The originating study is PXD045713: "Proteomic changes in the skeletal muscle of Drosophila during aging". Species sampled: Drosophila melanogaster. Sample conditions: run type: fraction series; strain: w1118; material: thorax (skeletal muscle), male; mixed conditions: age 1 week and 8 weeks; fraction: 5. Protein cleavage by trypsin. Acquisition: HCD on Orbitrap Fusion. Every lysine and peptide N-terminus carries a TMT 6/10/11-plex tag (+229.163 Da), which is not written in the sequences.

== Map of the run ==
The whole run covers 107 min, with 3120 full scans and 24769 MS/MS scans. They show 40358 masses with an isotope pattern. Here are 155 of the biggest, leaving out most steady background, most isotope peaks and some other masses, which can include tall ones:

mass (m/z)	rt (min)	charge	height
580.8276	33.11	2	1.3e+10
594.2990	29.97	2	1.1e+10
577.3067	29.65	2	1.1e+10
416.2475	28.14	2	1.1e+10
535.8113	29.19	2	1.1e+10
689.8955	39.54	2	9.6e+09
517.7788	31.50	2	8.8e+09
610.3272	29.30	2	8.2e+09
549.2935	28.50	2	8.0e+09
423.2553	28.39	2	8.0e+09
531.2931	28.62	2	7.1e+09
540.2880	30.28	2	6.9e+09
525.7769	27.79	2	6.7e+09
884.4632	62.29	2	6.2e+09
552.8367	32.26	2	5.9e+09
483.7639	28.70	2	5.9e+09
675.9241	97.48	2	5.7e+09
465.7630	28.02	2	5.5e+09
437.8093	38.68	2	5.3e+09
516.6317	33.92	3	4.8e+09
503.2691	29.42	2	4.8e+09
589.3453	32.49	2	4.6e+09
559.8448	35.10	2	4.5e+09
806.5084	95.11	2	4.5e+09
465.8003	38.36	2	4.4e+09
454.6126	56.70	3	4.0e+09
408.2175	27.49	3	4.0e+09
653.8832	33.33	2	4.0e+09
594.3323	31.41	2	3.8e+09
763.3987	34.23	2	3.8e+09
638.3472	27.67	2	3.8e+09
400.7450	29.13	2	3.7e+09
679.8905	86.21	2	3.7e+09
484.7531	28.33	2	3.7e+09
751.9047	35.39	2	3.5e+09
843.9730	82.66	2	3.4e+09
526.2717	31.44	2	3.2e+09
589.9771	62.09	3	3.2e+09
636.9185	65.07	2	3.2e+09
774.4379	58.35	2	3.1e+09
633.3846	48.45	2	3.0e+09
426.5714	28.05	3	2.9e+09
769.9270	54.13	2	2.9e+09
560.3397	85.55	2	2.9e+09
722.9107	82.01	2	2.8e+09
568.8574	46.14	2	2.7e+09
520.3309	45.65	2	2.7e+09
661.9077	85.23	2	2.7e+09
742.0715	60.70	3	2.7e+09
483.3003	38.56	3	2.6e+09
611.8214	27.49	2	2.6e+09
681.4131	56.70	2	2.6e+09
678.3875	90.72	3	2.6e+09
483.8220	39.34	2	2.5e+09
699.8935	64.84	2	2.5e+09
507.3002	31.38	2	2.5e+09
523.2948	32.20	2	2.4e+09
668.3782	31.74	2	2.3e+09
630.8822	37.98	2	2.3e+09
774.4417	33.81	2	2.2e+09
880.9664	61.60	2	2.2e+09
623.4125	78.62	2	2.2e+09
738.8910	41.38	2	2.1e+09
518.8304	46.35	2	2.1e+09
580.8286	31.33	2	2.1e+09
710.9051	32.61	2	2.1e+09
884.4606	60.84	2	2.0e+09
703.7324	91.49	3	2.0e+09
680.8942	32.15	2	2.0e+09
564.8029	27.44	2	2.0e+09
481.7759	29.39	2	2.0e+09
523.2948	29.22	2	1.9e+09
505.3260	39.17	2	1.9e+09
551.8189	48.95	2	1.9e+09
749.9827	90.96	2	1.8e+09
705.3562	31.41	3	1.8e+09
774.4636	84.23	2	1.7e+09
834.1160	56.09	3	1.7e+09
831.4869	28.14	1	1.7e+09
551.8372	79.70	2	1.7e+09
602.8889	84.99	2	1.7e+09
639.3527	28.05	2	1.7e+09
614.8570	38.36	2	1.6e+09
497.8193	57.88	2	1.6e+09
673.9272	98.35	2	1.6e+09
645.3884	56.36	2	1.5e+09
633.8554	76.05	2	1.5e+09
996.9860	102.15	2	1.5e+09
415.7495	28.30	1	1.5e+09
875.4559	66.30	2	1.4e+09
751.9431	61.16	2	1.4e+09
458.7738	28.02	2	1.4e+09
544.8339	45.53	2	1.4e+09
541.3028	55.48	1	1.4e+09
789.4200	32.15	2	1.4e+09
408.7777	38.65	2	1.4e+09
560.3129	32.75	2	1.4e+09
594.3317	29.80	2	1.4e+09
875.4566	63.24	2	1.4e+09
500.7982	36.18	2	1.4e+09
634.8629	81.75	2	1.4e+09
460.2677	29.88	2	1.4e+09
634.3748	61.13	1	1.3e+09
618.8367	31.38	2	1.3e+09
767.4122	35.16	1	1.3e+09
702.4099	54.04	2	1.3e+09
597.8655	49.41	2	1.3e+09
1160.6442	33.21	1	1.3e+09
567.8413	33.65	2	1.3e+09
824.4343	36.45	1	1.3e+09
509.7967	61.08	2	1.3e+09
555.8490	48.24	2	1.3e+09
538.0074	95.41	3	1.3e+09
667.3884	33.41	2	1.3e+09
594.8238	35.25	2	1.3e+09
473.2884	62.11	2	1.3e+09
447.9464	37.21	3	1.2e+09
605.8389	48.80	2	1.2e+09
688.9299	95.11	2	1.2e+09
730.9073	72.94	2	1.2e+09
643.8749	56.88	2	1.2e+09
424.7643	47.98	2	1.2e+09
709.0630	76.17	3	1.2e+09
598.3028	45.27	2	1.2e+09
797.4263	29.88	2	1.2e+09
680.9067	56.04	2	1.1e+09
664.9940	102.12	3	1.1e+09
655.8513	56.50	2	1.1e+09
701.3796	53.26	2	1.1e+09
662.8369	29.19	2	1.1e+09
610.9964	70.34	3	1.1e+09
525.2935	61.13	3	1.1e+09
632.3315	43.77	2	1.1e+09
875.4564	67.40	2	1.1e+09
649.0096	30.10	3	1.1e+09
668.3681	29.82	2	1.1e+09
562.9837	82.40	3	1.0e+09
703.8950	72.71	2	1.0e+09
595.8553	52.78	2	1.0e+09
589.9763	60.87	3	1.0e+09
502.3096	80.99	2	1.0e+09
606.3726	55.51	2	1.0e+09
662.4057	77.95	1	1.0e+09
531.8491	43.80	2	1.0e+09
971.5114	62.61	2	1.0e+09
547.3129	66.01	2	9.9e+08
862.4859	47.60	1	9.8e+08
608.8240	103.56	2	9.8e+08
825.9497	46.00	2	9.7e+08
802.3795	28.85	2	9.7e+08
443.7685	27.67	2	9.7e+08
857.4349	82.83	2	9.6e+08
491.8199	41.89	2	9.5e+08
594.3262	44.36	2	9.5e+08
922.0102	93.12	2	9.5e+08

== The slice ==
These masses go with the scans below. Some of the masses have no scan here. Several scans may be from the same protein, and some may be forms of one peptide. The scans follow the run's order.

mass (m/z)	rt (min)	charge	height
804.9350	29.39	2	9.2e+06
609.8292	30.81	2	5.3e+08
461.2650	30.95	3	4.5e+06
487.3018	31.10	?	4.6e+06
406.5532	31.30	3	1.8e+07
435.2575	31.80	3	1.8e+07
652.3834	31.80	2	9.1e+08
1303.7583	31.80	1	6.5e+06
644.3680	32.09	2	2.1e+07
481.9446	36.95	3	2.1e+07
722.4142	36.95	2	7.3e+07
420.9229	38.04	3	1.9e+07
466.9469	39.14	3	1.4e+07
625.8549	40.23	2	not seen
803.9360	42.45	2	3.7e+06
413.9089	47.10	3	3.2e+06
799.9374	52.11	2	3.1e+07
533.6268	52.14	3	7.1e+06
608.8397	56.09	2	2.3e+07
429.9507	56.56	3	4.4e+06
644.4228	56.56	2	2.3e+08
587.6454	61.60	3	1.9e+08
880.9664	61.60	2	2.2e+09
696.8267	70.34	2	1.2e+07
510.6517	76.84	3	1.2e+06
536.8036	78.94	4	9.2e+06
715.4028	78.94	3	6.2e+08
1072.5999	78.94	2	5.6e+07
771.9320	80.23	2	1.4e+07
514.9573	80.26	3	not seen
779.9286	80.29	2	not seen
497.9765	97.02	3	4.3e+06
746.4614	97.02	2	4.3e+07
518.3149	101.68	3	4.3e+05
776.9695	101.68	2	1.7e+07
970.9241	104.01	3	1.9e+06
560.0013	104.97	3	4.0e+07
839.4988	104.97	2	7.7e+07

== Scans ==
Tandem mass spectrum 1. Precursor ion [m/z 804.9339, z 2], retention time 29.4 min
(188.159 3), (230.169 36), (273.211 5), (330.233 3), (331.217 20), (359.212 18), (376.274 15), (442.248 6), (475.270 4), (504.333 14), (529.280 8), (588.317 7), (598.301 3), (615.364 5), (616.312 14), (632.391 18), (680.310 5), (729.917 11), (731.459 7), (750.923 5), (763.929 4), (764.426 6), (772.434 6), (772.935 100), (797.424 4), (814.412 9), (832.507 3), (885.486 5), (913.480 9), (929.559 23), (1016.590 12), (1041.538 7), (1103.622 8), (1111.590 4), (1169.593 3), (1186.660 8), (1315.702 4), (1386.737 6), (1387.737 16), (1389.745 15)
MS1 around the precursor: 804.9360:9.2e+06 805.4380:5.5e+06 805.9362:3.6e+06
Interpretation: EM[+15.9949]SSPTVQQK (0.99)
Peak assignments: y1 +K = 376.274; y2 +Q = 504.333; y3 +Q = 632.391; y4 +V = 731.459; y5 +T = 832.507; y6 +P = 929.559; y7 +S = 1016.590; y8 +S = 1103.622; b1 +E = 359.212; b4 +M[+15.9949]SS = 680.310; y3-NH3 = 615.364; y9-CH4SO = 1186.660; b2-CH4SO = 442.248; b3-CH4SO = 529.280; b4-CH4SO = 616.312; b6-CH4SO = 814.412; b7-CH4SO = 913.480; b8-CH4SO = 1041.538; b9-CH4SO = 1169.593; a1 = 331.217; precursor-CH4SO^2 = 772.935; whole tag = 230.169

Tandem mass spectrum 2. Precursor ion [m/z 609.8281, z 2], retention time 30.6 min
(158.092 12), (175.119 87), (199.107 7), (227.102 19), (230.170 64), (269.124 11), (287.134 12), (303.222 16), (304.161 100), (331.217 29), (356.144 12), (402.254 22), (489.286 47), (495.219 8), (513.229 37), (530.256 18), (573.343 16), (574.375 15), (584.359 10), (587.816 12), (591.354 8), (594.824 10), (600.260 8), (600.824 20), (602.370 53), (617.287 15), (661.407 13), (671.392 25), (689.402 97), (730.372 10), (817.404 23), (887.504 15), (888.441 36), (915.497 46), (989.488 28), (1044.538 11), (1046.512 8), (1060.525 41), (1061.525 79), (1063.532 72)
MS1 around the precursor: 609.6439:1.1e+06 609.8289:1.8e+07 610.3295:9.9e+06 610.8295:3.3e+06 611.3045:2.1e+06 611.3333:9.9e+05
Interpretation: TASLSPEER (0.99)
Peak assignments: y1 +R = 175.119; y2 +E = 304.161; y4 +PE = 530.256; y5 +S = 617.287; y6 +L = 730.372; y7 +S = 817.404; y8 +A = 888.441; b1 +T = 331.217; b2 +A = 402.254; b3 +S = 489.286; b4 +L = 602.370; b5 +S = 689.402; b7 +PE = 915.497; b8 +E = 1044.538; y1-NH3 = 158.092; y2-NH3 = 287.134; y4-NH3 = 513.229; y5-NH3 = 600.260; b4-H2O = 584.359; b5-H2O = 671.392; a1 = 303.222; a4 = 574.375; a5 = 661.407; a7 = 887.504; precursor-H2O^2 = 600.824; internal-PE-CO = 199.107; internal-PE = 227.102; internal-PEE = 356.144; whole tag = 230.170

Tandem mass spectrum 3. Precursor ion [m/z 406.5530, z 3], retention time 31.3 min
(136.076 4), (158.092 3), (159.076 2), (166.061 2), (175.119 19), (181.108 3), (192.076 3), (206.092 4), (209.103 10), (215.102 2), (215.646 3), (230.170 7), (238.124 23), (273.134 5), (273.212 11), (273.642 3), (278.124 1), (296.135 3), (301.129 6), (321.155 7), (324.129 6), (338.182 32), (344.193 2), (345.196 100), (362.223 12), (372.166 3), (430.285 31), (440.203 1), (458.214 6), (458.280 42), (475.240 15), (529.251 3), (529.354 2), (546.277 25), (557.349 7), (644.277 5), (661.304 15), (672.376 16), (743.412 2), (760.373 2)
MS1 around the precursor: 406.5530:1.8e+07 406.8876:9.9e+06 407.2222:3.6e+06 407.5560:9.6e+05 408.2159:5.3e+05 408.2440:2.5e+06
Interpretation: DIVDAHYR (0.99)
Peak assignments: y1 +R = 175.119; y2 +Y = 338.182; y3 +H = 475.240; y3^2 = 238.124; y4 +A = 546.277; y4^2 = 273.642; y5 +D = 661.304; y6 +V = 760.373; b1 +D = 345.196; b2 +I = 458.280; b3 +V = 557.349; b4 +D = 672.376; b5 +A = 743.412; y1-NH3 = 158.092; y2-NH3 = 321.155; y3-NH3 = 458.214; y4-NH3 = 529.251; y5-NH3 = 644.277; a2 = 430.285; a3 = 529.354; internal-AH-CO = 181.108; internal-AH = 209.103; internal-VD = 215.102; internal-HY-CO = 273.134; internal-HY = 301.129; internal-DAH = 324.129; internal-AHY = 372.166; Imm-Y = 136.076; whole tag = 230.170

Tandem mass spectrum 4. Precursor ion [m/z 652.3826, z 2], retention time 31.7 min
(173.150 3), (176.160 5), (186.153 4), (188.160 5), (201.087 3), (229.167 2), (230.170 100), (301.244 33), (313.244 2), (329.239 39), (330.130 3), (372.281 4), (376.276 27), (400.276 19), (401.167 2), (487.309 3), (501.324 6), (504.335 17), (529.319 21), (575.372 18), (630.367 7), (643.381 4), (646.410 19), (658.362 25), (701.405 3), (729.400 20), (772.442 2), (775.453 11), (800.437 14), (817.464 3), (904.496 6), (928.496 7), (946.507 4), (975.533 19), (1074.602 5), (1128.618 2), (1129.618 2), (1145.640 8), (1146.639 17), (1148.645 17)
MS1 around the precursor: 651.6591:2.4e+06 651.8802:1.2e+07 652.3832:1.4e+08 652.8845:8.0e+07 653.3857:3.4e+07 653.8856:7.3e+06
Interpretation: VAEEAAQK (0.99)
Peak assignments: y1 +K = 376.276; y2 +Q = 504.335; y3 +A = 575.372; y4 +A = 646.410; y5 +E = 775.453; y6 +E = 904.496; y7 +A = 975.533; b1 +V = 329.239; b2 +A = 400.276; b3 +E = 529.319; b4 +E = 658.362; b5 +A = 729.400; b6 +A = 800.437; b7 +Q = 928.496; y2-NH3 = 487.309; a1 = 301.244; a2 = 372.281; a3 = 501.324; a4 = 630.367; a5 = 701.405; a6 = 772.442; precursor-H2O^2 = 643.381; internal-AE = 201.087; internal-AEE = 330.130; internal-AEEA = 401.167; whole tag = 230.170

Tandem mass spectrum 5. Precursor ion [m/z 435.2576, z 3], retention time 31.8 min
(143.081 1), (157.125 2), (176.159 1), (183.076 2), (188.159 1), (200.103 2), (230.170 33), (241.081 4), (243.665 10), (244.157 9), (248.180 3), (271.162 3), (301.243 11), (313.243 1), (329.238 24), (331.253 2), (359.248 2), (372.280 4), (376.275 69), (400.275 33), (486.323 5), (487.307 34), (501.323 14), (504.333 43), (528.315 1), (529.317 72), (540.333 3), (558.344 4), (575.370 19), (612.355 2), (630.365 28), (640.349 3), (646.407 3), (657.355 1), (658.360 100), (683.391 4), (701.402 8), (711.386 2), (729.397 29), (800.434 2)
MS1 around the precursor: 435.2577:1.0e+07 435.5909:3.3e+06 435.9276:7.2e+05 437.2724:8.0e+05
Same neutral mass as scan 4, in a different charge state and at about the same time. Shared peaks include scan 4's b3, b4, b5, b6, y1, y2, y3 and y4.
Interpretation: VAEEAAQK (0.99)
Peak assignments: y1 +K = 376.275; y2 +Q = 504.333; y3 +A = 575.370; y4 +A = 646.407; b1 +V = 329.238; b2 +A = 400.275; b3 +E = 529.317; b4 +E = 658.360; b5 +A = 729.397; b6 +A = 800.434; y1-NH3 = 359.248; y2-H2O = 486.323; y2-NH3 = 487.307; y2-NH3^2 = 244.157; y3-NH3 = 558.344; b4-H2O = 640.349; b5-H2O = 711.386; a1 = 301.243; a2 = 372.280; a3 = 501.323; a4 = 630.365; a5 = 701.402; internal-AA = 143.081; internal-AQ = 200.103; whole tag = 230.170

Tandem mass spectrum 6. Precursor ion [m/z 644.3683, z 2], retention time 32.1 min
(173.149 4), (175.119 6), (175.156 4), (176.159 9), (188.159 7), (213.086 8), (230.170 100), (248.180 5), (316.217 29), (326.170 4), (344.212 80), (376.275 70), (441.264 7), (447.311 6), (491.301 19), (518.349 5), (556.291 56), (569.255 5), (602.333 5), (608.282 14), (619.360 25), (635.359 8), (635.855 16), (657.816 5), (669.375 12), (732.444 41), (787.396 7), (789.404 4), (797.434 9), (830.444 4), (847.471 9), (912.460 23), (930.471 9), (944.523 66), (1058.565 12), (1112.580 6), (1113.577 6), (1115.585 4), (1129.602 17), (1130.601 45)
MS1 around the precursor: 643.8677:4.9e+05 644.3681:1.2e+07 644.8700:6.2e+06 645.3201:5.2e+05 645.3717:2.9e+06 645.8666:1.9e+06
Interpretation: NPDIQDK (0.99)
Peak assignments: y1 +K = 376.275; y2 +D = 491.301; y3 +Q = 619.360; y4 +I = 732.444; y5 +D = 847.471; y6 +P = 944.523; b1 +N = 344.212; b2 +P = 441.264; b3 +D = 556.291; b4 +I = 669.375; b5 +Q = 797.434; b6 +D = 912.460; y3-NH3 = 602.333; y5-NH3 = 830.444; a1 = 316.217; precursor-H2O^2 = 635.359; precursor-NH3^2 = 635.855; internal-PD = 213.086; internal-PDI = 326.170; internal-PDIQD = 569.255; whole tag = 230.170

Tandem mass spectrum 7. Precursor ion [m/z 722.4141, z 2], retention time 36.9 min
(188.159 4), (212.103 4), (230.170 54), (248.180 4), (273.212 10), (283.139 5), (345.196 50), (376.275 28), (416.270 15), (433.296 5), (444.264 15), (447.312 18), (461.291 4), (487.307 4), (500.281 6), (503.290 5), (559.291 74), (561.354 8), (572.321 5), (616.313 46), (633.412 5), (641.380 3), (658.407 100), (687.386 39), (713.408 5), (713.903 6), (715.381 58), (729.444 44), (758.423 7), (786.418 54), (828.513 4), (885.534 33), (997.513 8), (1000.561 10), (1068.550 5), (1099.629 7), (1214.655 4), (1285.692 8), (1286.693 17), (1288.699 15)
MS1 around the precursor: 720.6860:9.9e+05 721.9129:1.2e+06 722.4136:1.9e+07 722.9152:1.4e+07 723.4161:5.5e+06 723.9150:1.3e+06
Interpretation: DVDGVAPNAK (0.99)
Peak assignments: y1 +K = 376.275; y2 +A = 447.312; y3 +N = 561.354; y4 +P = 658.407; y5 +A = 729.444; y6 +V = 828.513; y7 +G = 885.534; y8 +D = 1000.561; y9 +V = 1099.629; b1 +D = 345.196; b2 +V = 444.264; b3 +D = 559.291; b4 +G = 616.313; b5 +V = 715.381; b6 +A = 786.418; b8 +PN = 997.513; b9 +A = 1068.550; y4-NH3 = 641.380; a2 = 416.270; a5 = 687.386; a6 = 758.423; precursor-H2O^2 = 713.408; precursor-NH3^2 = 713.903; internal-PN = 212.103; internal-APN = 283.139; whole tag = 230.170

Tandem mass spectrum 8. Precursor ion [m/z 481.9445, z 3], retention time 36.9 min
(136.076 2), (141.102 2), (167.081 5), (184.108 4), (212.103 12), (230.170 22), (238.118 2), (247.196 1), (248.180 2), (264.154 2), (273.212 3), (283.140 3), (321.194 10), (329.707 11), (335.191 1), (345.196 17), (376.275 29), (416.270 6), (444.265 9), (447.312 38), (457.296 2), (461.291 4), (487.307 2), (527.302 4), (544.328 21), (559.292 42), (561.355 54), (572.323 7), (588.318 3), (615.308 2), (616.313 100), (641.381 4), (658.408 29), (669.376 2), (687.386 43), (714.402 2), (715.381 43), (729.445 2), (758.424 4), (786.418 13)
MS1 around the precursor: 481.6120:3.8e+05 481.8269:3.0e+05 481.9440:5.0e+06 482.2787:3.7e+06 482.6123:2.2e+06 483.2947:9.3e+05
Same neutral mass as scan 7, in a different charge state and at about the same time. Recurring here: scan 7's b4, b5, b6, y1, y2, y3, y4 and y5.
Interpretation: DVDGVAPNAK (0.99)
Peak assignments: y1 +K = 376.275; y2 +A = 447.312; y3 +N = 561.355; y4 +P = 658.408; y4^2 = 329.707; y5 +A = 729.445; b1 +D = 345.196; b2 +V = 444.265; b3 +D = 559.292; b4 +G = 616.313; b5 +V = 715.381; b6 +A = 786.418; y3-NH3 = 544.328; y4-NH3 = 641.381; y4-NH3^2 = 321.194; a2 = 416.270; a4 = 588.318; a5 = 687.386; a6 = 758.424; internal-PN-CO = 184.108; internal-PN = 212.103; internal-APN = 283.140; whole tag = 230.170

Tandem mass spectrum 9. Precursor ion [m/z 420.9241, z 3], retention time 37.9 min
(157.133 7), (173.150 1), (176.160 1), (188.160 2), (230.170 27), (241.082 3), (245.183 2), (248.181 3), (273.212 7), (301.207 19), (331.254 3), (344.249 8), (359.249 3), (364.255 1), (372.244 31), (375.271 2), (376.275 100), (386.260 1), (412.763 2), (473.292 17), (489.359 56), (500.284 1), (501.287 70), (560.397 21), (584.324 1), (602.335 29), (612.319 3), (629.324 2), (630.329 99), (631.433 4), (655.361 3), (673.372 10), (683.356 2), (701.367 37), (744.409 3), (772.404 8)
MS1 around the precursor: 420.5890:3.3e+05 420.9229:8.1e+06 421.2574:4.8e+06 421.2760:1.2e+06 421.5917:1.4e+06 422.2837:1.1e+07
Interpretation: AAEEAALK (0.99)
Peak assignments: y1 +K = 376.275; y2 +L = 489.359; y2^2 = 245.183; y3 +A = 560.397; y4 +A = 631.433; b1 +A = 301.207; b2 +A = 372.244; b3 +E = 501.287; b4 +E = 630.329; b5 +A = 701.367; b6 +A = 772.404; y1-NH3 = 359.249; b4-H2O = 612.319; b5-H2O = 683.356; a1 = 273.212; a2 = 344.249; a3 = 473.292; a4 = 602.335; a5 = 673.372; a6 = 744.409; whole tag = 230.170

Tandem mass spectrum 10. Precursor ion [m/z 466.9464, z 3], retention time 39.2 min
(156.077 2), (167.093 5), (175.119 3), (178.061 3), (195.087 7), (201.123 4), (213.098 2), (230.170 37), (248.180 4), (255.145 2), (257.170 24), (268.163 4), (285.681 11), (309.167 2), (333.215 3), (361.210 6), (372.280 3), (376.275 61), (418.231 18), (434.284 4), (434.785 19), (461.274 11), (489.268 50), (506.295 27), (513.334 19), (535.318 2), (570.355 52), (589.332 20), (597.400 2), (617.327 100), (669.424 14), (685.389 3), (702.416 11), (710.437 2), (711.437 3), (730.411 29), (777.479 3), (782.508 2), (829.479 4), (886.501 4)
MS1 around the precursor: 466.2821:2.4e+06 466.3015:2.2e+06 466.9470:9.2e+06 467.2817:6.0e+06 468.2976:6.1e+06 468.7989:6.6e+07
Interpretation: MGAQLVGHK (0.99)
Peak assignments: y1 +K = 376.275; y2 +H = 513.334; y2^2 = 257.170; y3 +G = 570.355; y3^2 = 285.681; y4 +V = 669.424; y5 +L = 782.508; b1 +M = 361.210; b2 +G = 418.231; b3 +A = 489.268; b4 +Q = 617.327; b5 +L = 730.411; b6 +V = 829.479; b7 +G = 886.501; a1 = 333.215; a4 = 589.332; a5 = 702.416; precursor-NH3^3 = 461.274; internal-GH-CO = 167.093; internal-GH = 195.087; whole tag = 230.170

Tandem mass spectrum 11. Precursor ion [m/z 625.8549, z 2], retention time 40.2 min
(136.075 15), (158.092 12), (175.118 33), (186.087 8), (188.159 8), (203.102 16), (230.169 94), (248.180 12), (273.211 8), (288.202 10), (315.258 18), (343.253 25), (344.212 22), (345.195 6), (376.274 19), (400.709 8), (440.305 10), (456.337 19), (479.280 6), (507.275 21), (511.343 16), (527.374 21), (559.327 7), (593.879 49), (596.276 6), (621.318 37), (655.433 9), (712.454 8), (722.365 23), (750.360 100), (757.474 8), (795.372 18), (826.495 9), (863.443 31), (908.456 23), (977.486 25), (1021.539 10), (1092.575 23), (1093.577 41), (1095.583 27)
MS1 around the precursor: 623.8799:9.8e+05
Interpretation: LLAQGNSYR (0.99)
Peak assignments: y1 +R = 175.118; y5 = 596.276; y7 +AQ = 795.372; y8 +L = 908.456; b1 +L = 343.253; b2 +L = 456.337; b3 +A = 527.374; b4 +Q = 655.433; b5 +G = 712.454; b6 +N = 826.495; y1-NH3 = 158.092; a1 = 315.258; Imm-Y = 136.075; whole tag = 230.169

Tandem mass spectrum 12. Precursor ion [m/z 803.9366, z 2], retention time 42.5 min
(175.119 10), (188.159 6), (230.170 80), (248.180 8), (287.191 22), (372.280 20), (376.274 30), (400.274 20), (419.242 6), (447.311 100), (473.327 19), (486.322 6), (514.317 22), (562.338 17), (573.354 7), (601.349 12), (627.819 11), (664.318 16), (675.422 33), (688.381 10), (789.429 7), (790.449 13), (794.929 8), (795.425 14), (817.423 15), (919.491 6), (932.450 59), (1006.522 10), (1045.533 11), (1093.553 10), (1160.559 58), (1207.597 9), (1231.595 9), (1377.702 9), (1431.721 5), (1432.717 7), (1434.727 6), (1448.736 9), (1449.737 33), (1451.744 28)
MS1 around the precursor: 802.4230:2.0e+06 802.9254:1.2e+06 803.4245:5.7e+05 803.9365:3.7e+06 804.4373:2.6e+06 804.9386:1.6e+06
Interpretation: GLNSSEDLDAK (0.99)
Peak assignments: y1 +K = 376.274; y2 +A = 447.311; y3 +D = 562.338; y4 +L = 675.422; y5 +D = 790.449; y6 +E = 919.491; y7 +S = 1006.522; y8 +S = 1093.553; y9 +N = 1207.597; b1 +G = 287.191; b2 +L = 400.274; b3 +N = 514.317; b4 +S = 601.349; b5 +S = 688.381; b6 +E = 817.423; b7 +D = 932.450; b8 +L = 1045.533; b9 +D = 1160.559; b10 +A = 1231.595; a2 = 372.280; a3 = 486.322; a4 = 573.354; a6 = 789.429; precursor-H2O^2 = 794.929; precursor-NH3^2 = 795.425; whole tag = 230.170

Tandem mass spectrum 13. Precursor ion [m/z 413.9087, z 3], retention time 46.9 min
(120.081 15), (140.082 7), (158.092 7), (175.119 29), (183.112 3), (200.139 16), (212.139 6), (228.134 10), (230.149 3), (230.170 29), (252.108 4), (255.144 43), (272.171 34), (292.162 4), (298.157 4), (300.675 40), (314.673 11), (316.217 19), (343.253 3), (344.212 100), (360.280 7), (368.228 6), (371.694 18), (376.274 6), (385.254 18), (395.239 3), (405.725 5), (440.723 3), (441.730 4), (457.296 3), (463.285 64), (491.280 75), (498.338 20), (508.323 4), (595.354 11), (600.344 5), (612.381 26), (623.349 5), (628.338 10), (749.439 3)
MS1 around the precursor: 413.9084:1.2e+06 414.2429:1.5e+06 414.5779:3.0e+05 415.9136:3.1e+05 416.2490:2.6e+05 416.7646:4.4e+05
Interpretation: NFHNILPR (0.99)
Peak assignments: y1 +R = 175.119; y2 +P = 272.171; y3 +L = 385.254; y4 +I = 498.338; y5 +N = 612.381; y6 +H = 749.439; b1 +N = 344.212; b2 +F = 491.280; b3 +H = 628.338; b3^2 = 314.673; b4^2 +N = 371.694; y1-NH3 = 158.092; y2-NH3 = 255.144; y3-NH3 = 368.228; y5-NH3 = 595.354; a1 = 316.217; a2 = 463.285; a3 = 600.344; internal-NI-CO = 200.139; internal-NI = 228.134; internal-HN = 252.108; Imm-F = 120.081; whole tag = 230.170

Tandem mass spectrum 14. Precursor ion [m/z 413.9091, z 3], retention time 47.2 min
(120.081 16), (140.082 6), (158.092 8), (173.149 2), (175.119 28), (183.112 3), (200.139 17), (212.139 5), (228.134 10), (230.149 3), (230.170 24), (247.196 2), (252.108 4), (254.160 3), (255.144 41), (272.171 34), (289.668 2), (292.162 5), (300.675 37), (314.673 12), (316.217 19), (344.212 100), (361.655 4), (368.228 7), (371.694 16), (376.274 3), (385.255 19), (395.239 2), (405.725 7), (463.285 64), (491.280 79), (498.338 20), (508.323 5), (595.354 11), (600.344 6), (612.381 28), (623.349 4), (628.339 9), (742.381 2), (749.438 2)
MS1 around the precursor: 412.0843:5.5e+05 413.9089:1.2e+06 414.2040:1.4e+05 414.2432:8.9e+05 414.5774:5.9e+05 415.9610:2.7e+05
The same precursor as scan 13 and at about the same time. Recurring here: that scan's b3^2, b4^2, y1, y2, y3, y4, y5 and y6.
Interpretation: NFHNILPR (0.99)
Peak assignments: y1 +R = 175.119; y2 +P = 272.171; y3 +L = 385.255; y4 +I = 498.338; y5 +N = 612.381; y6 +H = 749.438; b1 +N = 344.212; b2 +F = 491.280; b3 +H = 628.339; b3^2 = 314.673; b4 +N = 742.381; b4^2 = 371.694; y1-NH3 = 158.092; y2-H2O = 254.160; y2-NH3 = 255.144; y3-NH3 = 368.228; y5-NH3 = 595.354; a1 = 316.217; a2 = 463.285; a3 = 600.344; internal-NI-CO = 200.139; internal-NI = 228.134; internal-HN = 252.108; Imm-F = 120.081; whole tag = 230.170

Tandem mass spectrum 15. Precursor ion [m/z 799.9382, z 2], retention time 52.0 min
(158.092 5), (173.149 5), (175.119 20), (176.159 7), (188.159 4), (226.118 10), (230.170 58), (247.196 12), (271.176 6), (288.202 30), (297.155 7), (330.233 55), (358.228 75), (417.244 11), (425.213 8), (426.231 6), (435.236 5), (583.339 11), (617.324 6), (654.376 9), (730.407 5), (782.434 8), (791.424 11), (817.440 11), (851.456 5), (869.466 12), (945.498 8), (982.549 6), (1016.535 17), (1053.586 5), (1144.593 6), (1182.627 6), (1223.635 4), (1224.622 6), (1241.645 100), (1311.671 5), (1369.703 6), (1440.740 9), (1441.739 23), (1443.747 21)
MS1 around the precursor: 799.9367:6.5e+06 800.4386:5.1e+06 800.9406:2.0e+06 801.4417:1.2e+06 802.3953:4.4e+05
Interpretation: QPQAQSLAEELR (0.99)
Peak assignments: y1 +R = 175.119; y2 +L = 288.202; y3 +E = 417.244; y5 +AE = 617.324; y6 +L = 730.407; y7 +S = 817.440; y8 +Q = 945.498; y9 +A = 1016.535; y10 +Q = 1144.593; y11 +P = 1241.645; b1 +Q = 358.228; b3 +PQ = 583.339; b4 +A = 654.376; b5 +Q = 782.434; b6 +S = 869.466; b7 +L = 982.549; b8 +A = 1053.586; b9 +E = 1182.627; b10 +E = 1311.671; y1-NH3 = 158.092; y2-NH3 = 271.176; y11-H2O = 1223.635; y11-NH3 = 1224.622; b6-H2O = 851.456; a1 = 330.233; precursor-NH3^2 = 791.424; internal-PQ = 226.118; internal-PQA = 297.155; internal-PQAQ = 425.213; whole tag = 230.170

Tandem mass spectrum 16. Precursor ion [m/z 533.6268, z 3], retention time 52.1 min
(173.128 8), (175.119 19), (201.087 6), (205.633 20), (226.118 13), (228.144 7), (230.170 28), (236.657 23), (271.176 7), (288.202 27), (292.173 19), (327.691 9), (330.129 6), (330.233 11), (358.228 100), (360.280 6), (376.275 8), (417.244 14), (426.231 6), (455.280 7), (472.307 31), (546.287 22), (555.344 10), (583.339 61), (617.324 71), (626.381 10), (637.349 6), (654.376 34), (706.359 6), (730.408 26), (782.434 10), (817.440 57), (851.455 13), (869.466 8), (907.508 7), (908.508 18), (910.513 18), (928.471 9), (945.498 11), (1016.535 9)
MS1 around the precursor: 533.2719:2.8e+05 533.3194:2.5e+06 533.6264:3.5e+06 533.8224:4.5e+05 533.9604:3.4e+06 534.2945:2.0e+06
The same neutral mass as scan 15, at another charge and at about the same time. Shared peaks include that scan's y1, y2, y3, y5, y6, y7, y8 and y9.
Interpretation: QPQAQSLAEELR (0.99)
Peak assignments: y1 +R = 175.119; y2 +L = 288.202; y3 +E = 417.244; y4 +E = 546.287; y5 +A = 617.324; y6 +L = 730.408; y7 +S = 817.440; y8 +Q = 945.498; y9 +A = 1016.535; b1 +Q = 358.228; b2 +P = 455.280; b3 +Q = 583.339; b4 +A = 654.376; b5 +Q = 782.434; b6 +S = 869.466; y2-NH3 = 271.176; y8-NH3 = 928.471; b4-NH3 = 637.349; b6-H2O = 851.455; a1 = 330.233; a3 = 555.344; a4 = 626.381; internal-AE = 201.087; internal-PQ = 226.118; internal-AEE = 330.129; whole tag = 230.170

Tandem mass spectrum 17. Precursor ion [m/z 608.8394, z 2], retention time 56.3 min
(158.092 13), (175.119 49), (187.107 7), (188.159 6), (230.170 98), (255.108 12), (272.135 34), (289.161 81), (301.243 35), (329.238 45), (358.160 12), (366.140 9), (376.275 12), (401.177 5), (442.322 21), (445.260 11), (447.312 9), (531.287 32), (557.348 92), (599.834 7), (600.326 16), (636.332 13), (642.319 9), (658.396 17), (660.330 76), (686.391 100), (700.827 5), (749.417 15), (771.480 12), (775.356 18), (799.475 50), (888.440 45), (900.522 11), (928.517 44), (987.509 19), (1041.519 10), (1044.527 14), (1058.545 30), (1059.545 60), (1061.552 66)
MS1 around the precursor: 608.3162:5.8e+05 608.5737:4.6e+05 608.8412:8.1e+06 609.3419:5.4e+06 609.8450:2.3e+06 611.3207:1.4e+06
Interpretation: VLDELENR (0.99)
Peak assignments: y1 +R = 175.119; y2 +N = 289.161; y4 +LE = 531.287; y5 +E = 660.330; y6 +D = 775.356; y7 +L = 888.440; b1 +V = 329.238; b2 +L = 442.322; b3 +D = 557.348; b4 +E = 686.391; b5 +L = 799.475; b6 +E = 928.517; y1-NH3 = 158.092; y2-NH3 = 272.135; y3-NH3 = 401.177; y5-H2O = 642.319; a1 = 301.243; a4 = 658.396; a5 = 771.480; a6 = 900.522; precursor-H2O^2 = 599.834; precursor-NH3^2 = 600.326; internal-LDE = 358.160; whole tag = 230.170

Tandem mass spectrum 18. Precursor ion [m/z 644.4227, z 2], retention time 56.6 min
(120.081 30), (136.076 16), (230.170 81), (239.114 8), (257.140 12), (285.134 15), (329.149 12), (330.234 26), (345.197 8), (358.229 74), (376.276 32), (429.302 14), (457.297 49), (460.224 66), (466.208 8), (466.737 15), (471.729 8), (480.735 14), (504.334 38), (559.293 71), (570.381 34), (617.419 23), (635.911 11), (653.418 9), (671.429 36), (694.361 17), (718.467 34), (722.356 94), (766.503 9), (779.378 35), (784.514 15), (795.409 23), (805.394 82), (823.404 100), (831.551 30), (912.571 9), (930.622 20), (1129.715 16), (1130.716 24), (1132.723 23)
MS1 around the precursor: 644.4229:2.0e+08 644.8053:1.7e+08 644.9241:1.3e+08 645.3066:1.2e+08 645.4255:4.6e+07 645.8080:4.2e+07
Interpretation: QVLTIQK (0.99)
Peak assignments: y1 +K = 376.276; y2 +Q = 504.334; y3 +I = 617.419; y4 +T = 718.467; y5 +L = 831.551; y6 +V = 930.622; b1 +Q = 358.229; b2 +V = 457.297; b3 +L = 570.381; b4 +T = 671.429; b5 +I = 784.514; b6 +Q = 912.571; b4-H2O = 653.418; b5-H2O = 766.503; a1 = 330.234; a2 = 429.302; precursor-NH3^2 = 635.911; whole tag = 230.170

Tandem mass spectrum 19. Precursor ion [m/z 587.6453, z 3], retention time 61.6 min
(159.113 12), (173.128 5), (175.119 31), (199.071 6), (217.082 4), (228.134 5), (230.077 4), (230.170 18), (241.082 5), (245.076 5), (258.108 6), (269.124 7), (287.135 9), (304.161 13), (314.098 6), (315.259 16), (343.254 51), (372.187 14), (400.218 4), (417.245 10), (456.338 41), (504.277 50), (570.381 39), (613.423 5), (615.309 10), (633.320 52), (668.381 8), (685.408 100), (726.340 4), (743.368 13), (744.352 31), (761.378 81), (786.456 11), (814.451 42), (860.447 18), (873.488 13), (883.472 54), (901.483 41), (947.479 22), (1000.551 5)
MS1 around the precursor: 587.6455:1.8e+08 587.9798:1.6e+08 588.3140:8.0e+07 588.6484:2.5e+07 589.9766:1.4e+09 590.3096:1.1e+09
Interpretation: IINDESVQESLER (0.99)
Peak assignments: y1 +R = 175.119; y2 +E = 304.161; y3 +L = 417.245; y4 +S = 504.277; y5 +E = 633.320; y6 +Q = 761.378; y7 +V = 860.447; y8 +S = 947.479; b1 +I = 343.254; b2 +I = 456.338; b3 +N = 570.381; b4 +D = 685.408; b5 +E = 814.451; b6 +S = 901.483; b7 +V = 1000.551; y2-NH3 = 287.135; y3-NH3 = 400.218; y5-H2O = 615.309; y6-H2O = 743.368; y6-NH3 = 744.352; y6-H2O^2 = 372.187; b4-NH3 = 668.381; b6-H2O = 883.472; a1 = 315.259; a5 = 786.456; a6 = 873.488; internal-ES-H2O = 199.071; internal-ES = 217.082; internal-IN = 228.134; internal-ND = 230.077; internal-DE = 245.076; internal-QE = 258.108; whole tag = 230.170

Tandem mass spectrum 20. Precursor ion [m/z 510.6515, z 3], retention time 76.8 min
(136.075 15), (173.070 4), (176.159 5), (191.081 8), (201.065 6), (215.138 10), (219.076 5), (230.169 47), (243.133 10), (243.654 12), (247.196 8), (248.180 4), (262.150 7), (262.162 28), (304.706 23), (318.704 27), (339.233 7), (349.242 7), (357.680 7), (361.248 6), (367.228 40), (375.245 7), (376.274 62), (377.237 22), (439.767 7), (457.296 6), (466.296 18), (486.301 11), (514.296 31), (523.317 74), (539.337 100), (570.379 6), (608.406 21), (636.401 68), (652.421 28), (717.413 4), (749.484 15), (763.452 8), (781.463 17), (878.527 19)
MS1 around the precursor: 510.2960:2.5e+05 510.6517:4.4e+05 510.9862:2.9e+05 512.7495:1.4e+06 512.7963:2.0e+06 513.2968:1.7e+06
Interpretation: HVGLLEIYK (0.99)
Peak assignments: y1 +K = 376.274; y2 +Y = 539.337; y3 +I = 652.421; y4 +E = 781.463; b1 +H = 367.228; b2 +V = 466.296; b3 +G = 523.317; b3^2 = 262.162; b4 +L = 636.401; b4^2 = 318.704; b5 +L = 749.484; b5^2 = 375.245; b6 +E = 878.527; b6^2 = 439.767; y4-H2O = 763.452; a1 = 339.233; a4 = 608.406; internal-LE-CO = 215.138; internal-LE = 243.133; Imm-Y = 136.075; whole tag = 230.169

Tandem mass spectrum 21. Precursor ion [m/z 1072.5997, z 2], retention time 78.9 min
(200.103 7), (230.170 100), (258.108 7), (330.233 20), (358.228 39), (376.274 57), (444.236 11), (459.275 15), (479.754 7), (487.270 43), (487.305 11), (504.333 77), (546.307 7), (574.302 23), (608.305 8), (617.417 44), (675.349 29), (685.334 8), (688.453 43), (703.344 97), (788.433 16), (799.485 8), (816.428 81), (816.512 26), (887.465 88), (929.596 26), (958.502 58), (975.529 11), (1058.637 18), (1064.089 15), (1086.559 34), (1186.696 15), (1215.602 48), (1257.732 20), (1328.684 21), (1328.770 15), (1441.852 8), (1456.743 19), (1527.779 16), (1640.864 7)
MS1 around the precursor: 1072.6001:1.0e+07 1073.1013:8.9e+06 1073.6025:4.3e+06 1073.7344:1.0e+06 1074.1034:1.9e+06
Interpretation: QESELAAQELQAIQK (0.99)
Peak assignments: y1 +K = 376.274; y2 +Q = 504.333; y3 +I = 617.417; y4 +A = 688.453; y5 +Q = 816.512; y6 +L = 929.596; y7 +E = 1058.637; y8 +Q = 1186.696; y9 +A = 1257.732; y10 +A = 1328.770; y11 +L = 1441.852; b1 +Q = 358.228; b2 +E = 487.270; b3 +S = 574.302; b4 +E = 703.344; b5 +L = 816.428; b6 +A = 887.465; b7 +A = 958.502; b8 +Q = 1086.559; b9 +E = 1215.602; b10 +L = 1328.684; b11 +Q = 1456.743; b12 +A = 1527.779; b13 +I = 1640.864; y2-NH3 = 487.305; y5-NH3 = 799.485; b4-H2O = 685.334; a1 = 330.233; a2 = 459.275; a3 = 546.307; a4 = 675.349; a5 = 788.433; precursor-NH3^2 = 1064.089; internal-AQ = 200.103; internal-QE = 258.108; whole tag = 230.170

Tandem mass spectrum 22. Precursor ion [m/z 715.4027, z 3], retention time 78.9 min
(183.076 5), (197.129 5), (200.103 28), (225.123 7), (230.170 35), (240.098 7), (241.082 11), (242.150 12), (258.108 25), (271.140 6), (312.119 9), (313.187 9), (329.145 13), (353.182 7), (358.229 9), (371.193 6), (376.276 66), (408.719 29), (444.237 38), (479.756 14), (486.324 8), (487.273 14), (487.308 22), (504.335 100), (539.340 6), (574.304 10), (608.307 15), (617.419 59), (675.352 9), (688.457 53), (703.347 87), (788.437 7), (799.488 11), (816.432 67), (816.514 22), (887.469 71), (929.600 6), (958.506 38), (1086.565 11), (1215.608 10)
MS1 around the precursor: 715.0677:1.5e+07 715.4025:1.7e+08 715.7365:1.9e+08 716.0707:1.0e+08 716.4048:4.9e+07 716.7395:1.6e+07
Same neutral mass as scan 21, in a different charge state and at about the same time. The peaks in common include that scan's b8, b9, y1, y2, y3, y4, y5 and y6.
Interpretation: QESELAAQELQAIQK (0.99)
Peak assignments: y1 +K = 376.276; y2 +Q = 504.335; y3 +I = 617.419; y4 +A = 688.457; y5 +Q = 816.514; y6 +L = 929.600; b1 +Q = 358.229; b2 +E = 487.273; b3 +S = 574.304; b4 +E = 703.347; b5 +L = 816.432; b6 +A = 887.469; b7 +A = 958.506; b8 +Q = 1086.565; b9 +E = 1215.608; y2-H2O = 486.324; y2-NH3 = 487.308; y5-NH3 = 799.488; a4 = 675.352; a5 = 788.437; internal-AQ = 200.103; internal-QE-H2O = 240.098; internal-LQ = 242.150; internal-QE = 258.108; internal-AAQ = 271.140; internal-LQA = 313.187; internal-AQE = 329.145; internal-QEL-H2O = 353.182; internal-QEL = 371.193; whole tag = 230.170

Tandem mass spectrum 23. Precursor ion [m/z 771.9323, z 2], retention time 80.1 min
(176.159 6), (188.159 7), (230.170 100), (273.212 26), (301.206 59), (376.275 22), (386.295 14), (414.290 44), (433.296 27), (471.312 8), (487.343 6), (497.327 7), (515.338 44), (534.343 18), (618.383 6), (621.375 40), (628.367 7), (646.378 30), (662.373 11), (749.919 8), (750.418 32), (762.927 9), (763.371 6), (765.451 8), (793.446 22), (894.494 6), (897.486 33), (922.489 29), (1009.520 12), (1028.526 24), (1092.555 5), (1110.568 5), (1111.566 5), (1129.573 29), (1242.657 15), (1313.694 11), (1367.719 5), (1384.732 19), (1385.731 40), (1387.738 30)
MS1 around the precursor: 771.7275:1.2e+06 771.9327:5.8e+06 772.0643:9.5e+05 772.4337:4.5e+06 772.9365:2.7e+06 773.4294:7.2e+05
Interpretation: ALTMFESTGK (0.99)
Peak assignments: y1 +K = 376.275; y2 +G = 433.296; y3 +T = 534.343; y4 +S = 621.375; y5 +E = 750.418; y6 +F = 897.486; y7 +M = 1028.526; y8 +T = 1129.573; y9 +L = 1242.657; b1 +A = 301.206; b2 +L = 414.290; b3 +T = 515.338; b4 +M = 646.378; b5 +F = 793.446; b6 +E = 922.489; b7 +S = 1009.520; b8 +T = 1110.568; y8-H2O = 1111.566; b3-H2O = 497.327; b4-H2O = 628.367; b8-H2O = 1092.555; a1 = 273.212; a2 = 386.295; a3 = 487.343; a4 = 618.383; a5 = 765.451; a6 = 894.494; precursor-H2O^2 = 762.927; whole tag = 230.170

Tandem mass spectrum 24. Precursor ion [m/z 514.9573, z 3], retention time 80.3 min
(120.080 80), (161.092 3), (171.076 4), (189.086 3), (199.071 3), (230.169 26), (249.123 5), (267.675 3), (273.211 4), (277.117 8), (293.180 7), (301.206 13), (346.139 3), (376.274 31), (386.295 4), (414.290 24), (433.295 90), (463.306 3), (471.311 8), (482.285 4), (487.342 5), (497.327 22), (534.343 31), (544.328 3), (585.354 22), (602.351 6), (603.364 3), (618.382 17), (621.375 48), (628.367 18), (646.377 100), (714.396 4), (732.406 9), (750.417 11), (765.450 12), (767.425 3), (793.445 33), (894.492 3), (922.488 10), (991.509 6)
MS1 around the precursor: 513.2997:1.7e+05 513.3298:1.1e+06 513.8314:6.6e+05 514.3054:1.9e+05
The same neutral mass as scan 23, at another charge and at about the same time. The peaks in common include that scan's b4, b5, b6, y1, y2, y3, y4 and y5.
Interpretation: ALTMFESTGK (0.99)
Peak assignments: y1 +K = 376.274; y2 +G = 433.295; y3 +T = 534.343; y3^2 = 267.675; y4 +S = 621.375; y5 +E = 750.417; b1 +A = 301.206; b2 +L = 414.290; b4 +TM = 646.377; b5 +F = 793.445; b6 +E = 922.488; y4-H2O = 603.364; y5-H2O = 732.406; b3-H2O = 497.327; b4-H2O = 628.367; b7-H2O = 991.509; a1 = 273.211; a2 = 386.295; a3 = 487.342; a4 = 618.382; a5 = 765.450; a6 = 894.492; internal-ST-CO = 161.092; internal-ST-H2O = 171.076; internal-ST = 189.086; internal-FE-CO = 249.123; internal-FE = 277.117; Imm-F = 120.080; whole tag = 230.169

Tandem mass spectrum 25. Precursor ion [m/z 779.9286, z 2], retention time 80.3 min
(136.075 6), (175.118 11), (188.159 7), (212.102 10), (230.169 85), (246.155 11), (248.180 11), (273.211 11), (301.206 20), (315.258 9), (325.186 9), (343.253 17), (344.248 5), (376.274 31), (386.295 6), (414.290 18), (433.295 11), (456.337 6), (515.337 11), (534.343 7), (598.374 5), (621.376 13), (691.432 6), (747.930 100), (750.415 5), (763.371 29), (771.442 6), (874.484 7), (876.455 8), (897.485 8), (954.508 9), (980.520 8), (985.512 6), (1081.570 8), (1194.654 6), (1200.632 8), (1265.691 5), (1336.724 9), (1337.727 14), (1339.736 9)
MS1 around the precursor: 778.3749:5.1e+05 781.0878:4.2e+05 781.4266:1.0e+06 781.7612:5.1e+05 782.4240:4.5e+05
Compared with scan 24, the neutral mass is about 15.99 Da heavier. Recurring here: scan 24's b1, b2, y1, y2, y3, y4 and y5.
Interpretation: ALTM[+15.9949]FESTGK (0.99)
Peak assignments: y1 +K = 376.274; y2 +G = 433.295; y3 +T = 534.343; y4 +S = 621.376; y5 +E = 750.415; y6 +F = 897.485; b1 +A = 301.206; b2 +L = 414.290; b3 +T = 515.337; y7-CH4SO = 980.520; y8-CH4SO = 1081.570; y9-CH4SO = 1194.654; b4-CH4SO = 598.374; b6-CH4SO = 874.484; a1 = 273.211; a2 = 386.295; precursor-CH4SO^2 = 747.930; whole tag = 230.169

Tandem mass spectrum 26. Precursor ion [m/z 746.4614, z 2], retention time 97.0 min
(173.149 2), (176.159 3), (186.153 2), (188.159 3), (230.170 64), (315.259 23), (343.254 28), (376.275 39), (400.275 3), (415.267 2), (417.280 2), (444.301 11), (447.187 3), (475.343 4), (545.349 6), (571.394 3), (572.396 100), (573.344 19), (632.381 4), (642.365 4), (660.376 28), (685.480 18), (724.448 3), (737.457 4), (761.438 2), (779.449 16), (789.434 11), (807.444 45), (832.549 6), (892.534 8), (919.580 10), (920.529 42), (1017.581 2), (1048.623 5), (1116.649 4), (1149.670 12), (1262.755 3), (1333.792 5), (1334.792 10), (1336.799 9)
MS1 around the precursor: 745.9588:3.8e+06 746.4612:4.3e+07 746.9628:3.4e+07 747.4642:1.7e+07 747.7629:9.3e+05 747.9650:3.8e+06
Interpretation: ITESFLPVK (0.99)
Peak assignments: y1 +K = 376.275; y2 +V = 475.343; y3 +P = 572.396; y4 +L = 685.480; y5 +F = 832.549; y6 +S = 919.580; y7 +E = 1048.623; y8 +T = 1149.670; b1 +I = 343.254; b2 +T = 444.301; b3 +E = 573.344; b4 +S = 660.376; b5 +F = 807.444; b6 +L = 920.529; b7 +P = 1017.581; b8 +V = 1116.649; b4-H2O = 642.365; b5-H2O = 789.434; a1 = 315.259; a3 = 545.349; a4 = 632.381; a5 = 779.449; a6 = 892.534; precursor-H2O^2 = 737.457; whole tag = 230.170

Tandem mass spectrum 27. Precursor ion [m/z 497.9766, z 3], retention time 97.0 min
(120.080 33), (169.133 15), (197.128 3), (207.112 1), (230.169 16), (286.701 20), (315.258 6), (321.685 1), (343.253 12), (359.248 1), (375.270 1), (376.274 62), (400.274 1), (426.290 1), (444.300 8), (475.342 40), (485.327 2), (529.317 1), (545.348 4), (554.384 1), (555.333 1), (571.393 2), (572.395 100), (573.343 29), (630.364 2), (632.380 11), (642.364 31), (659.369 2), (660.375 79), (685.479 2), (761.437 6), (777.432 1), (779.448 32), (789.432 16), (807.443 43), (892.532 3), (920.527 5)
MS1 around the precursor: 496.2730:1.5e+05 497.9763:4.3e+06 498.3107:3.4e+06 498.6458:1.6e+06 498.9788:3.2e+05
The same neutral mass as scan 26, in a different charge state and at about the same time. Shared peaks include scan 26's b3, b4, b5, b6, y1, y2, y3 and y4.
Interpretation: ITESFLPVK (0.99)
Peak assignments: y1 +K = 376.274; y2 +V = 475.342; y3 +P = 572.395; y3^2 = 286.701; y4 +L = 685.479; b1 +I = 343.253; b2 +T = 444.300; b3 +E = 573.343; b4 +S = 660.375; b5 +F = 807.443; b6 +L = 920.527; y1-NH3 = 359.248; y3-H2O = 554.384; b2-H2O = 426.290; b3-H2O = 555.333; b4-H2O = 642.364; b5-H2O = 789.432; a1 = 315.258; a3 = 545.348; a4 = 632.380; a5 = 779.448; a6 = 892.532; internal-PV-CO = 169.133; internal-PV = 197.128; Imm-F = 120.080; whole tag = 230.169

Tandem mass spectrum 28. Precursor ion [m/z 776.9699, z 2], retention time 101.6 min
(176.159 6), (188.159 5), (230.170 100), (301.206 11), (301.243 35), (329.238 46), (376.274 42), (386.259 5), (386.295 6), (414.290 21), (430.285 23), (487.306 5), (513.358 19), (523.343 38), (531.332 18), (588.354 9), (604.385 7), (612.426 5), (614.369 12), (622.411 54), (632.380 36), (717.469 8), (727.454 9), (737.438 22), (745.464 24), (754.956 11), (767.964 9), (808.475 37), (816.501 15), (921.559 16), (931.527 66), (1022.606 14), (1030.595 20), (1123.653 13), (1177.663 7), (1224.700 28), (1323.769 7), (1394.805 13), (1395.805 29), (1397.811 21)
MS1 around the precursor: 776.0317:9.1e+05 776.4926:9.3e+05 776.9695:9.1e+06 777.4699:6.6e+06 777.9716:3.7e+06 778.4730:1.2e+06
Interpretation: VTTTIADVFK (0.99)
Peak assignments: y1 +K = 376.274; y2 +F = 523.343; y3 +V = 622.411; y4 +D = 737.438; y5 +A = 808.475; y6 +I = 921.559; y7 +T = 1022.606; y8 +T = 1123.653; y9 +T = 1224.700; b1 +V = 329.238; b2 +T = 430.285; b3 +T = 531.332; b4 +T = 632.380; b5 +I = 745.464; b6 +A = 816.501; b7 +D = 931.527; b8 +V = 1030.595; b9 +F = 1177.663; b4-H2O = 614.369; b5-H2O = 727.454; a1 = 301.243; a4 = 604.385; a5 = 717.469; precursor-H2O^2 = 767.964; whole tag = 230.170

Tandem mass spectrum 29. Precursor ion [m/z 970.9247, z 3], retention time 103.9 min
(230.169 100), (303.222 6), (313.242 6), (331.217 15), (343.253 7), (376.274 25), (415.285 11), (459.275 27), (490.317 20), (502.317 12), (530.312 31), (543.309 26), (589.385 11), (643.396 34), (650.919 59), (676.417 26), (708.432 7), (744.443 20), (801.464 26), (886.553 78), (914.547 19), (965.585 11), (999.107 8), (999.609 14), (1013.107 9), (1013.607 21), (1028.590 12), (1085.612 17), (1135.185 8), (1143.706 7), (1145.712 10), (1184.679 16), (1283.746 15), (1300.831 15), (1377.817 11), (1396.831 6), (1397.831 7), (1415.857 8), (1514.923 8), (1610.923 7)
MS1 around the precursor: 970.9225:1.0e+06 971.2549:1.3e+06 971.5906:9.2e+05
Interpretation: TQALTGLNGVVIVDGKPISVNK (0.99)
Peak assignments: y1 +K = 376.274; y2 +N = 490.317; y3 +V = 589.385; y4 +S = 676.417; y6 +PI = 886.553; y8 +GK = 1300.831; y8^2 = 650.919; y9 +D = 1415.857; y9^2 = 708.432; y10 +V = 1514.923; y15^2 = 999.107; b1 +T = 331.217; b2 +Q = 459.275; b3 +A = 530.312; b4 +L = 643.396; b5 +T = 744.443; b6 +G = 801.464; b7 +L = 914.547; b8 +N = 1028.590; b9 +G = 1085.612; b10 +V = 1184.679; b11 +V = 1283.746; b12 +I = 1396.831; b14 +VD = 1610.923; b16^2 +GK = 1013.107; a1 = 303.222; a3 = 502.317; internal-GK = 415.285; whole tag = 230.169; y15^2 M+1 = 999.609; b16^2 M+1 = 1013.607; b12 M+1 = 1397.831

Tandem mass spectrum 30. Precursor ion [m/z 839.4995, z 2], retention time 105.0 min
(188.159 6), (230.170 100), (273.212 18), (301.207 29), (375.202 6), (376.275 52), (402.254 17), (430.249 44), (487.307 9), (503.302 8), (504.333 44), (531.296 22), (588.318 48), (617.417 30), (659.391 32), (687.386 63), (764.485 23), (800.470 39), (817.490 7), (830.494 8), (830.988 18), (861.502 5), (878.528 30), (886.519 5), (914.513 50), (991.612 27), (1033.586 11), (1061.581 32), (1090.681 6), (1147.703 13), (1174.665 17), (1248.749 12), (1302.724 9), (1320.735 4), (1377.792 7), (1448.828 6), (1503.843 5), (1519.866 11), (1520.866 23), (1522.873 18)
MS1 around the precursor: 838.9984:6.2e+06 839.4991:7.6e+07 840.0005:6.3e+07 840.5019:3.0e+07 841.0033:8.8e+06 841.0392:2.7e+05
Interpretation: AETGVLNFLQK (0.99)
Peak assignments: y1 +K = 376.275; y2 +Q = 504.333; y3 +L = 617.417; y4 +F = 764.485; y5 +N = 878.528; y6 +L = 991.612; y7 +V = 1090.681; y8 +G = 1147.703; y9 +T = 1248.749; y10 +E = 1377.792; b1 +A = 301.207; b2 +E = 430.249; b3 +T = 531.296; b4 +G = 588.318; b5 +V = 687.386; b6 +L = 800.470; b7 +N = 914.513; b8 +F = 1061.581; b9 +L = 1174.665; b10 +Q = 1302.724; y2-NH3 = 487.307; y5-NH3 = 861.502; a1 = 273.212; a2 = 402.254; a3 = 503.302; a5 = 659.391; a7 = 886.519; a8 = 1033.586; precursor-H2O^2 = 830.494; precursor-NH3^2 = 830.988; internal-LNF = 375.202; whole tag = 230.170

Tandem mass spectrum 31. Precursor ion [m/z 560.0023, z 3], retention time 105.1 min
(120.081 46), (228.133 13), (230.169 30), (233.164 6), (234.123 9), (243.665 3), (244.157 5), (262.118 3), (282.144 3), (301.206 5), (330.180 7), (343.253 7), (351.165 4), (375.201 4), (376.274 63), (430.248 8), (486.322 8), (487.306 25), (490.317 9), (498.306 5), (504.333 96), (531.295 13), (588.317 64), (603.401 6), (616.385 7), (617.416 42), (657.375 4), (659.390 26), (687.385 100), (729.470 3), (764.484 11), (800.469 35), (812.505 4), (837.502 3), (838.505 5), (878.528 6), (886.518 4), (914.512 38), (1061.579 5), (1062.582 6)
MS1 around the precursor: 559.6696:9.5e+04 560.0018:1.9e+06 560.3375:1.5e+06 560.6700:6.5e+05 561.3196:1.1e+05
Same neutral mass as scan 30, at another charge and at about the same time. The peaks in common include that scan's b6, b7, b8, y1, y2, y3, y4 and y5.
Interpretation: AETGVLNFLQK (0.99)
Peak assignments: y1 +K = 376.274; y2 +Q = 504.333; y3 +L = 617.416; y4 +F = 764.484; y5 +N = 878.528; b1 +A = 301.206; b2 +E = 430.248; b3 +T = 531.295; b4 +G = 588.317; b5 +V = 687.385; b6 +L = 800.469; b7 +N = 914.512; b8 +F = 1061.579; y2-H2O = 486.322; y2-NH3 = 487.306; y2-NH3^2 = 244.157; a5 = 659.390; a7 = 886.518; internal-LN = 228.133; internal-NF-CO = 234.123; internal-NF = 262.118; internal-LNF = 375.201; Imm-F = 120.081; whole tag = 230.169; b8 M+1 = 1062.582

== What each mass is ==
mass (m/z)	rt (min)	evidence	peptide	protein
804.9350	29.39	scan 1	EM[+15.9949]SSPTVQQK	sls (or a close relative)
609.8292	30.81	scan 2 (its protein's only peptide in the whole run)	TASLSPEER	Uch (rests on one peptide)
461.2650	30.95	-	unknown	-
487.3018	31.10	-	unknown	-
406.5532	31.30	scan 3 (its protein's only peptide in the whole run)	DIVDAHYR	Gs2 (rests on one peptide)
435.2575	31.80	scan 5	VAEEAAQK	CG45076
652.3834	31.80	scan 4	VAEEAAQK	CG45076
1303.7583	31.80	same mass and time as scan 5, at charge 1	VAEEAAQK	CG45076
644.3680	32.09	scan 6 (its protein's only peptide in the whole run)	NPDIQDK	Cyp6a8 (rests on one peptide)
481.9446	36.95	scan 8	DVDGVAPNAK	TppII
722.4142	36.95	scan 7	DVDGVAPNAK	TppII
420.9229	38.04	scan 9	AAEEAALK	CG45076
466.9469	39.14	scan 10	MGAQLVGHK	alpha-Est2
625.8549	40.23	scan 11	LLAQGNSYR	sls (or a close relative)
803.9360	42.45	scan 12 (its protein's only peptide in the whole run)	GLNSSEDLDAK	Tango10 (rests on one peptide)
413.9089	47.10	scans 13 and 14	NFHNILPR	alpha-Est2
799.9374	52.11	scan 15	QPQAQSLAEELR	sls (or a close relative)
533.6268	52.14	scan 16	QPQAQSLAEELR	sls (or a close relative)
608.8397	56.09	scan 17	VLDELENR	a variant or close relative of sls
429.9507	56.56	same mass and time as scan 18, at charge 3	QVLTIQK	sls (or a close relative)
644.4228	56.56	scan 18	QVLTIQK	sls (or a close relative)
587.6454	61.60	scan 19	IINDESVQESLER	Gdh
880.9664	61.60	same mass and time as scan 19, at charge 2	IINDESVQESLER	Gdh
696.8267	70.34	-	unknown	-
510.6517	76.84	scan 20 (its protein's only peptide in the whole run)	HVGLLEIYK	mre11 (rests on one peptide)
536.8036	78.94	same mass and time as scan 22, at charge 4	QESELAAQELQAIQK	CG45076
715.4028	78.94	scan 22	QESELAAQELQAIQK	CG45076
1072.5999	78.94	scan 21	QESELAAQELQAIQK	CG45076
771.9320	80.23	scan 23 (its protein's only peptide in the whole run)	ALTMFESTGK	RE13429p (Q8IGW2) (rests on one peptide)
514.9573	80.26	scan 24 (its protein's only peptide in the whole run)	ALTMFESTGK	RE13429p (Q8IGW2) (rests on one peptide)
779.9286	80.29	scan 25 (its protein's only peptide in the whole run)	ALTM[+15.9949]FESTGK	RE13429p (Q8IGW2) (rests on one peptide)
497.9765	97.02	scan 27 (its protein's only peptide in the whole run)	ITESFLPVK	kuk-RB (rests on one peptide)
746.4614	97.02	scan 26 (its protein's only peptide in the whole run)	ITESFLPVK	kuk-RB (rests on one peptide)
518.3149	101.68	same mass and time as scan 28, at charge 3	VTTTIADVFK	Sec24CD
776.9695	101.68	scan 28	VTTTIADVFK	Sec24CD
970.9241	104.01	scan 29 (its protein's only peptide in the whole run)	TQALTGLNGVVIVDGKPISVNK	EMC1 (rests on one peptide)
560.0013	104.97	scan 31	AETGVLNFLQK	TppII
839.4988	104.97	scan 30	AETGVLNFLQK	TppII

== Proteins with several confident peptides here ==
- Scans 1, 11, 15, 16, 17 and 18: 5 peptides of Isoform B of Titin (sls, Q9I7U4-3) or of its close relatives.
- Scans 4, 5, 9, 21 and 22: 3 peptides of Uncharacterized protein CG45076 (CG45076, C0HK92). These scans cover residues 425-432, 456-463 and 550-564 of its 619 residues.
- Scans 7, 8, 30 and 31: 2 peptides of Tripeptidyl-peptidase 2 (TppII, Q9V6K1). These scans cover residues 106-116 and 375-384 of its 1441 residues.
- Scans 10, 13 and 14: 2 peptides of carboxylesterase (alpha-Est2, Q961N0). These scans cover residues 13-21 and 369-376 of its 566 residues.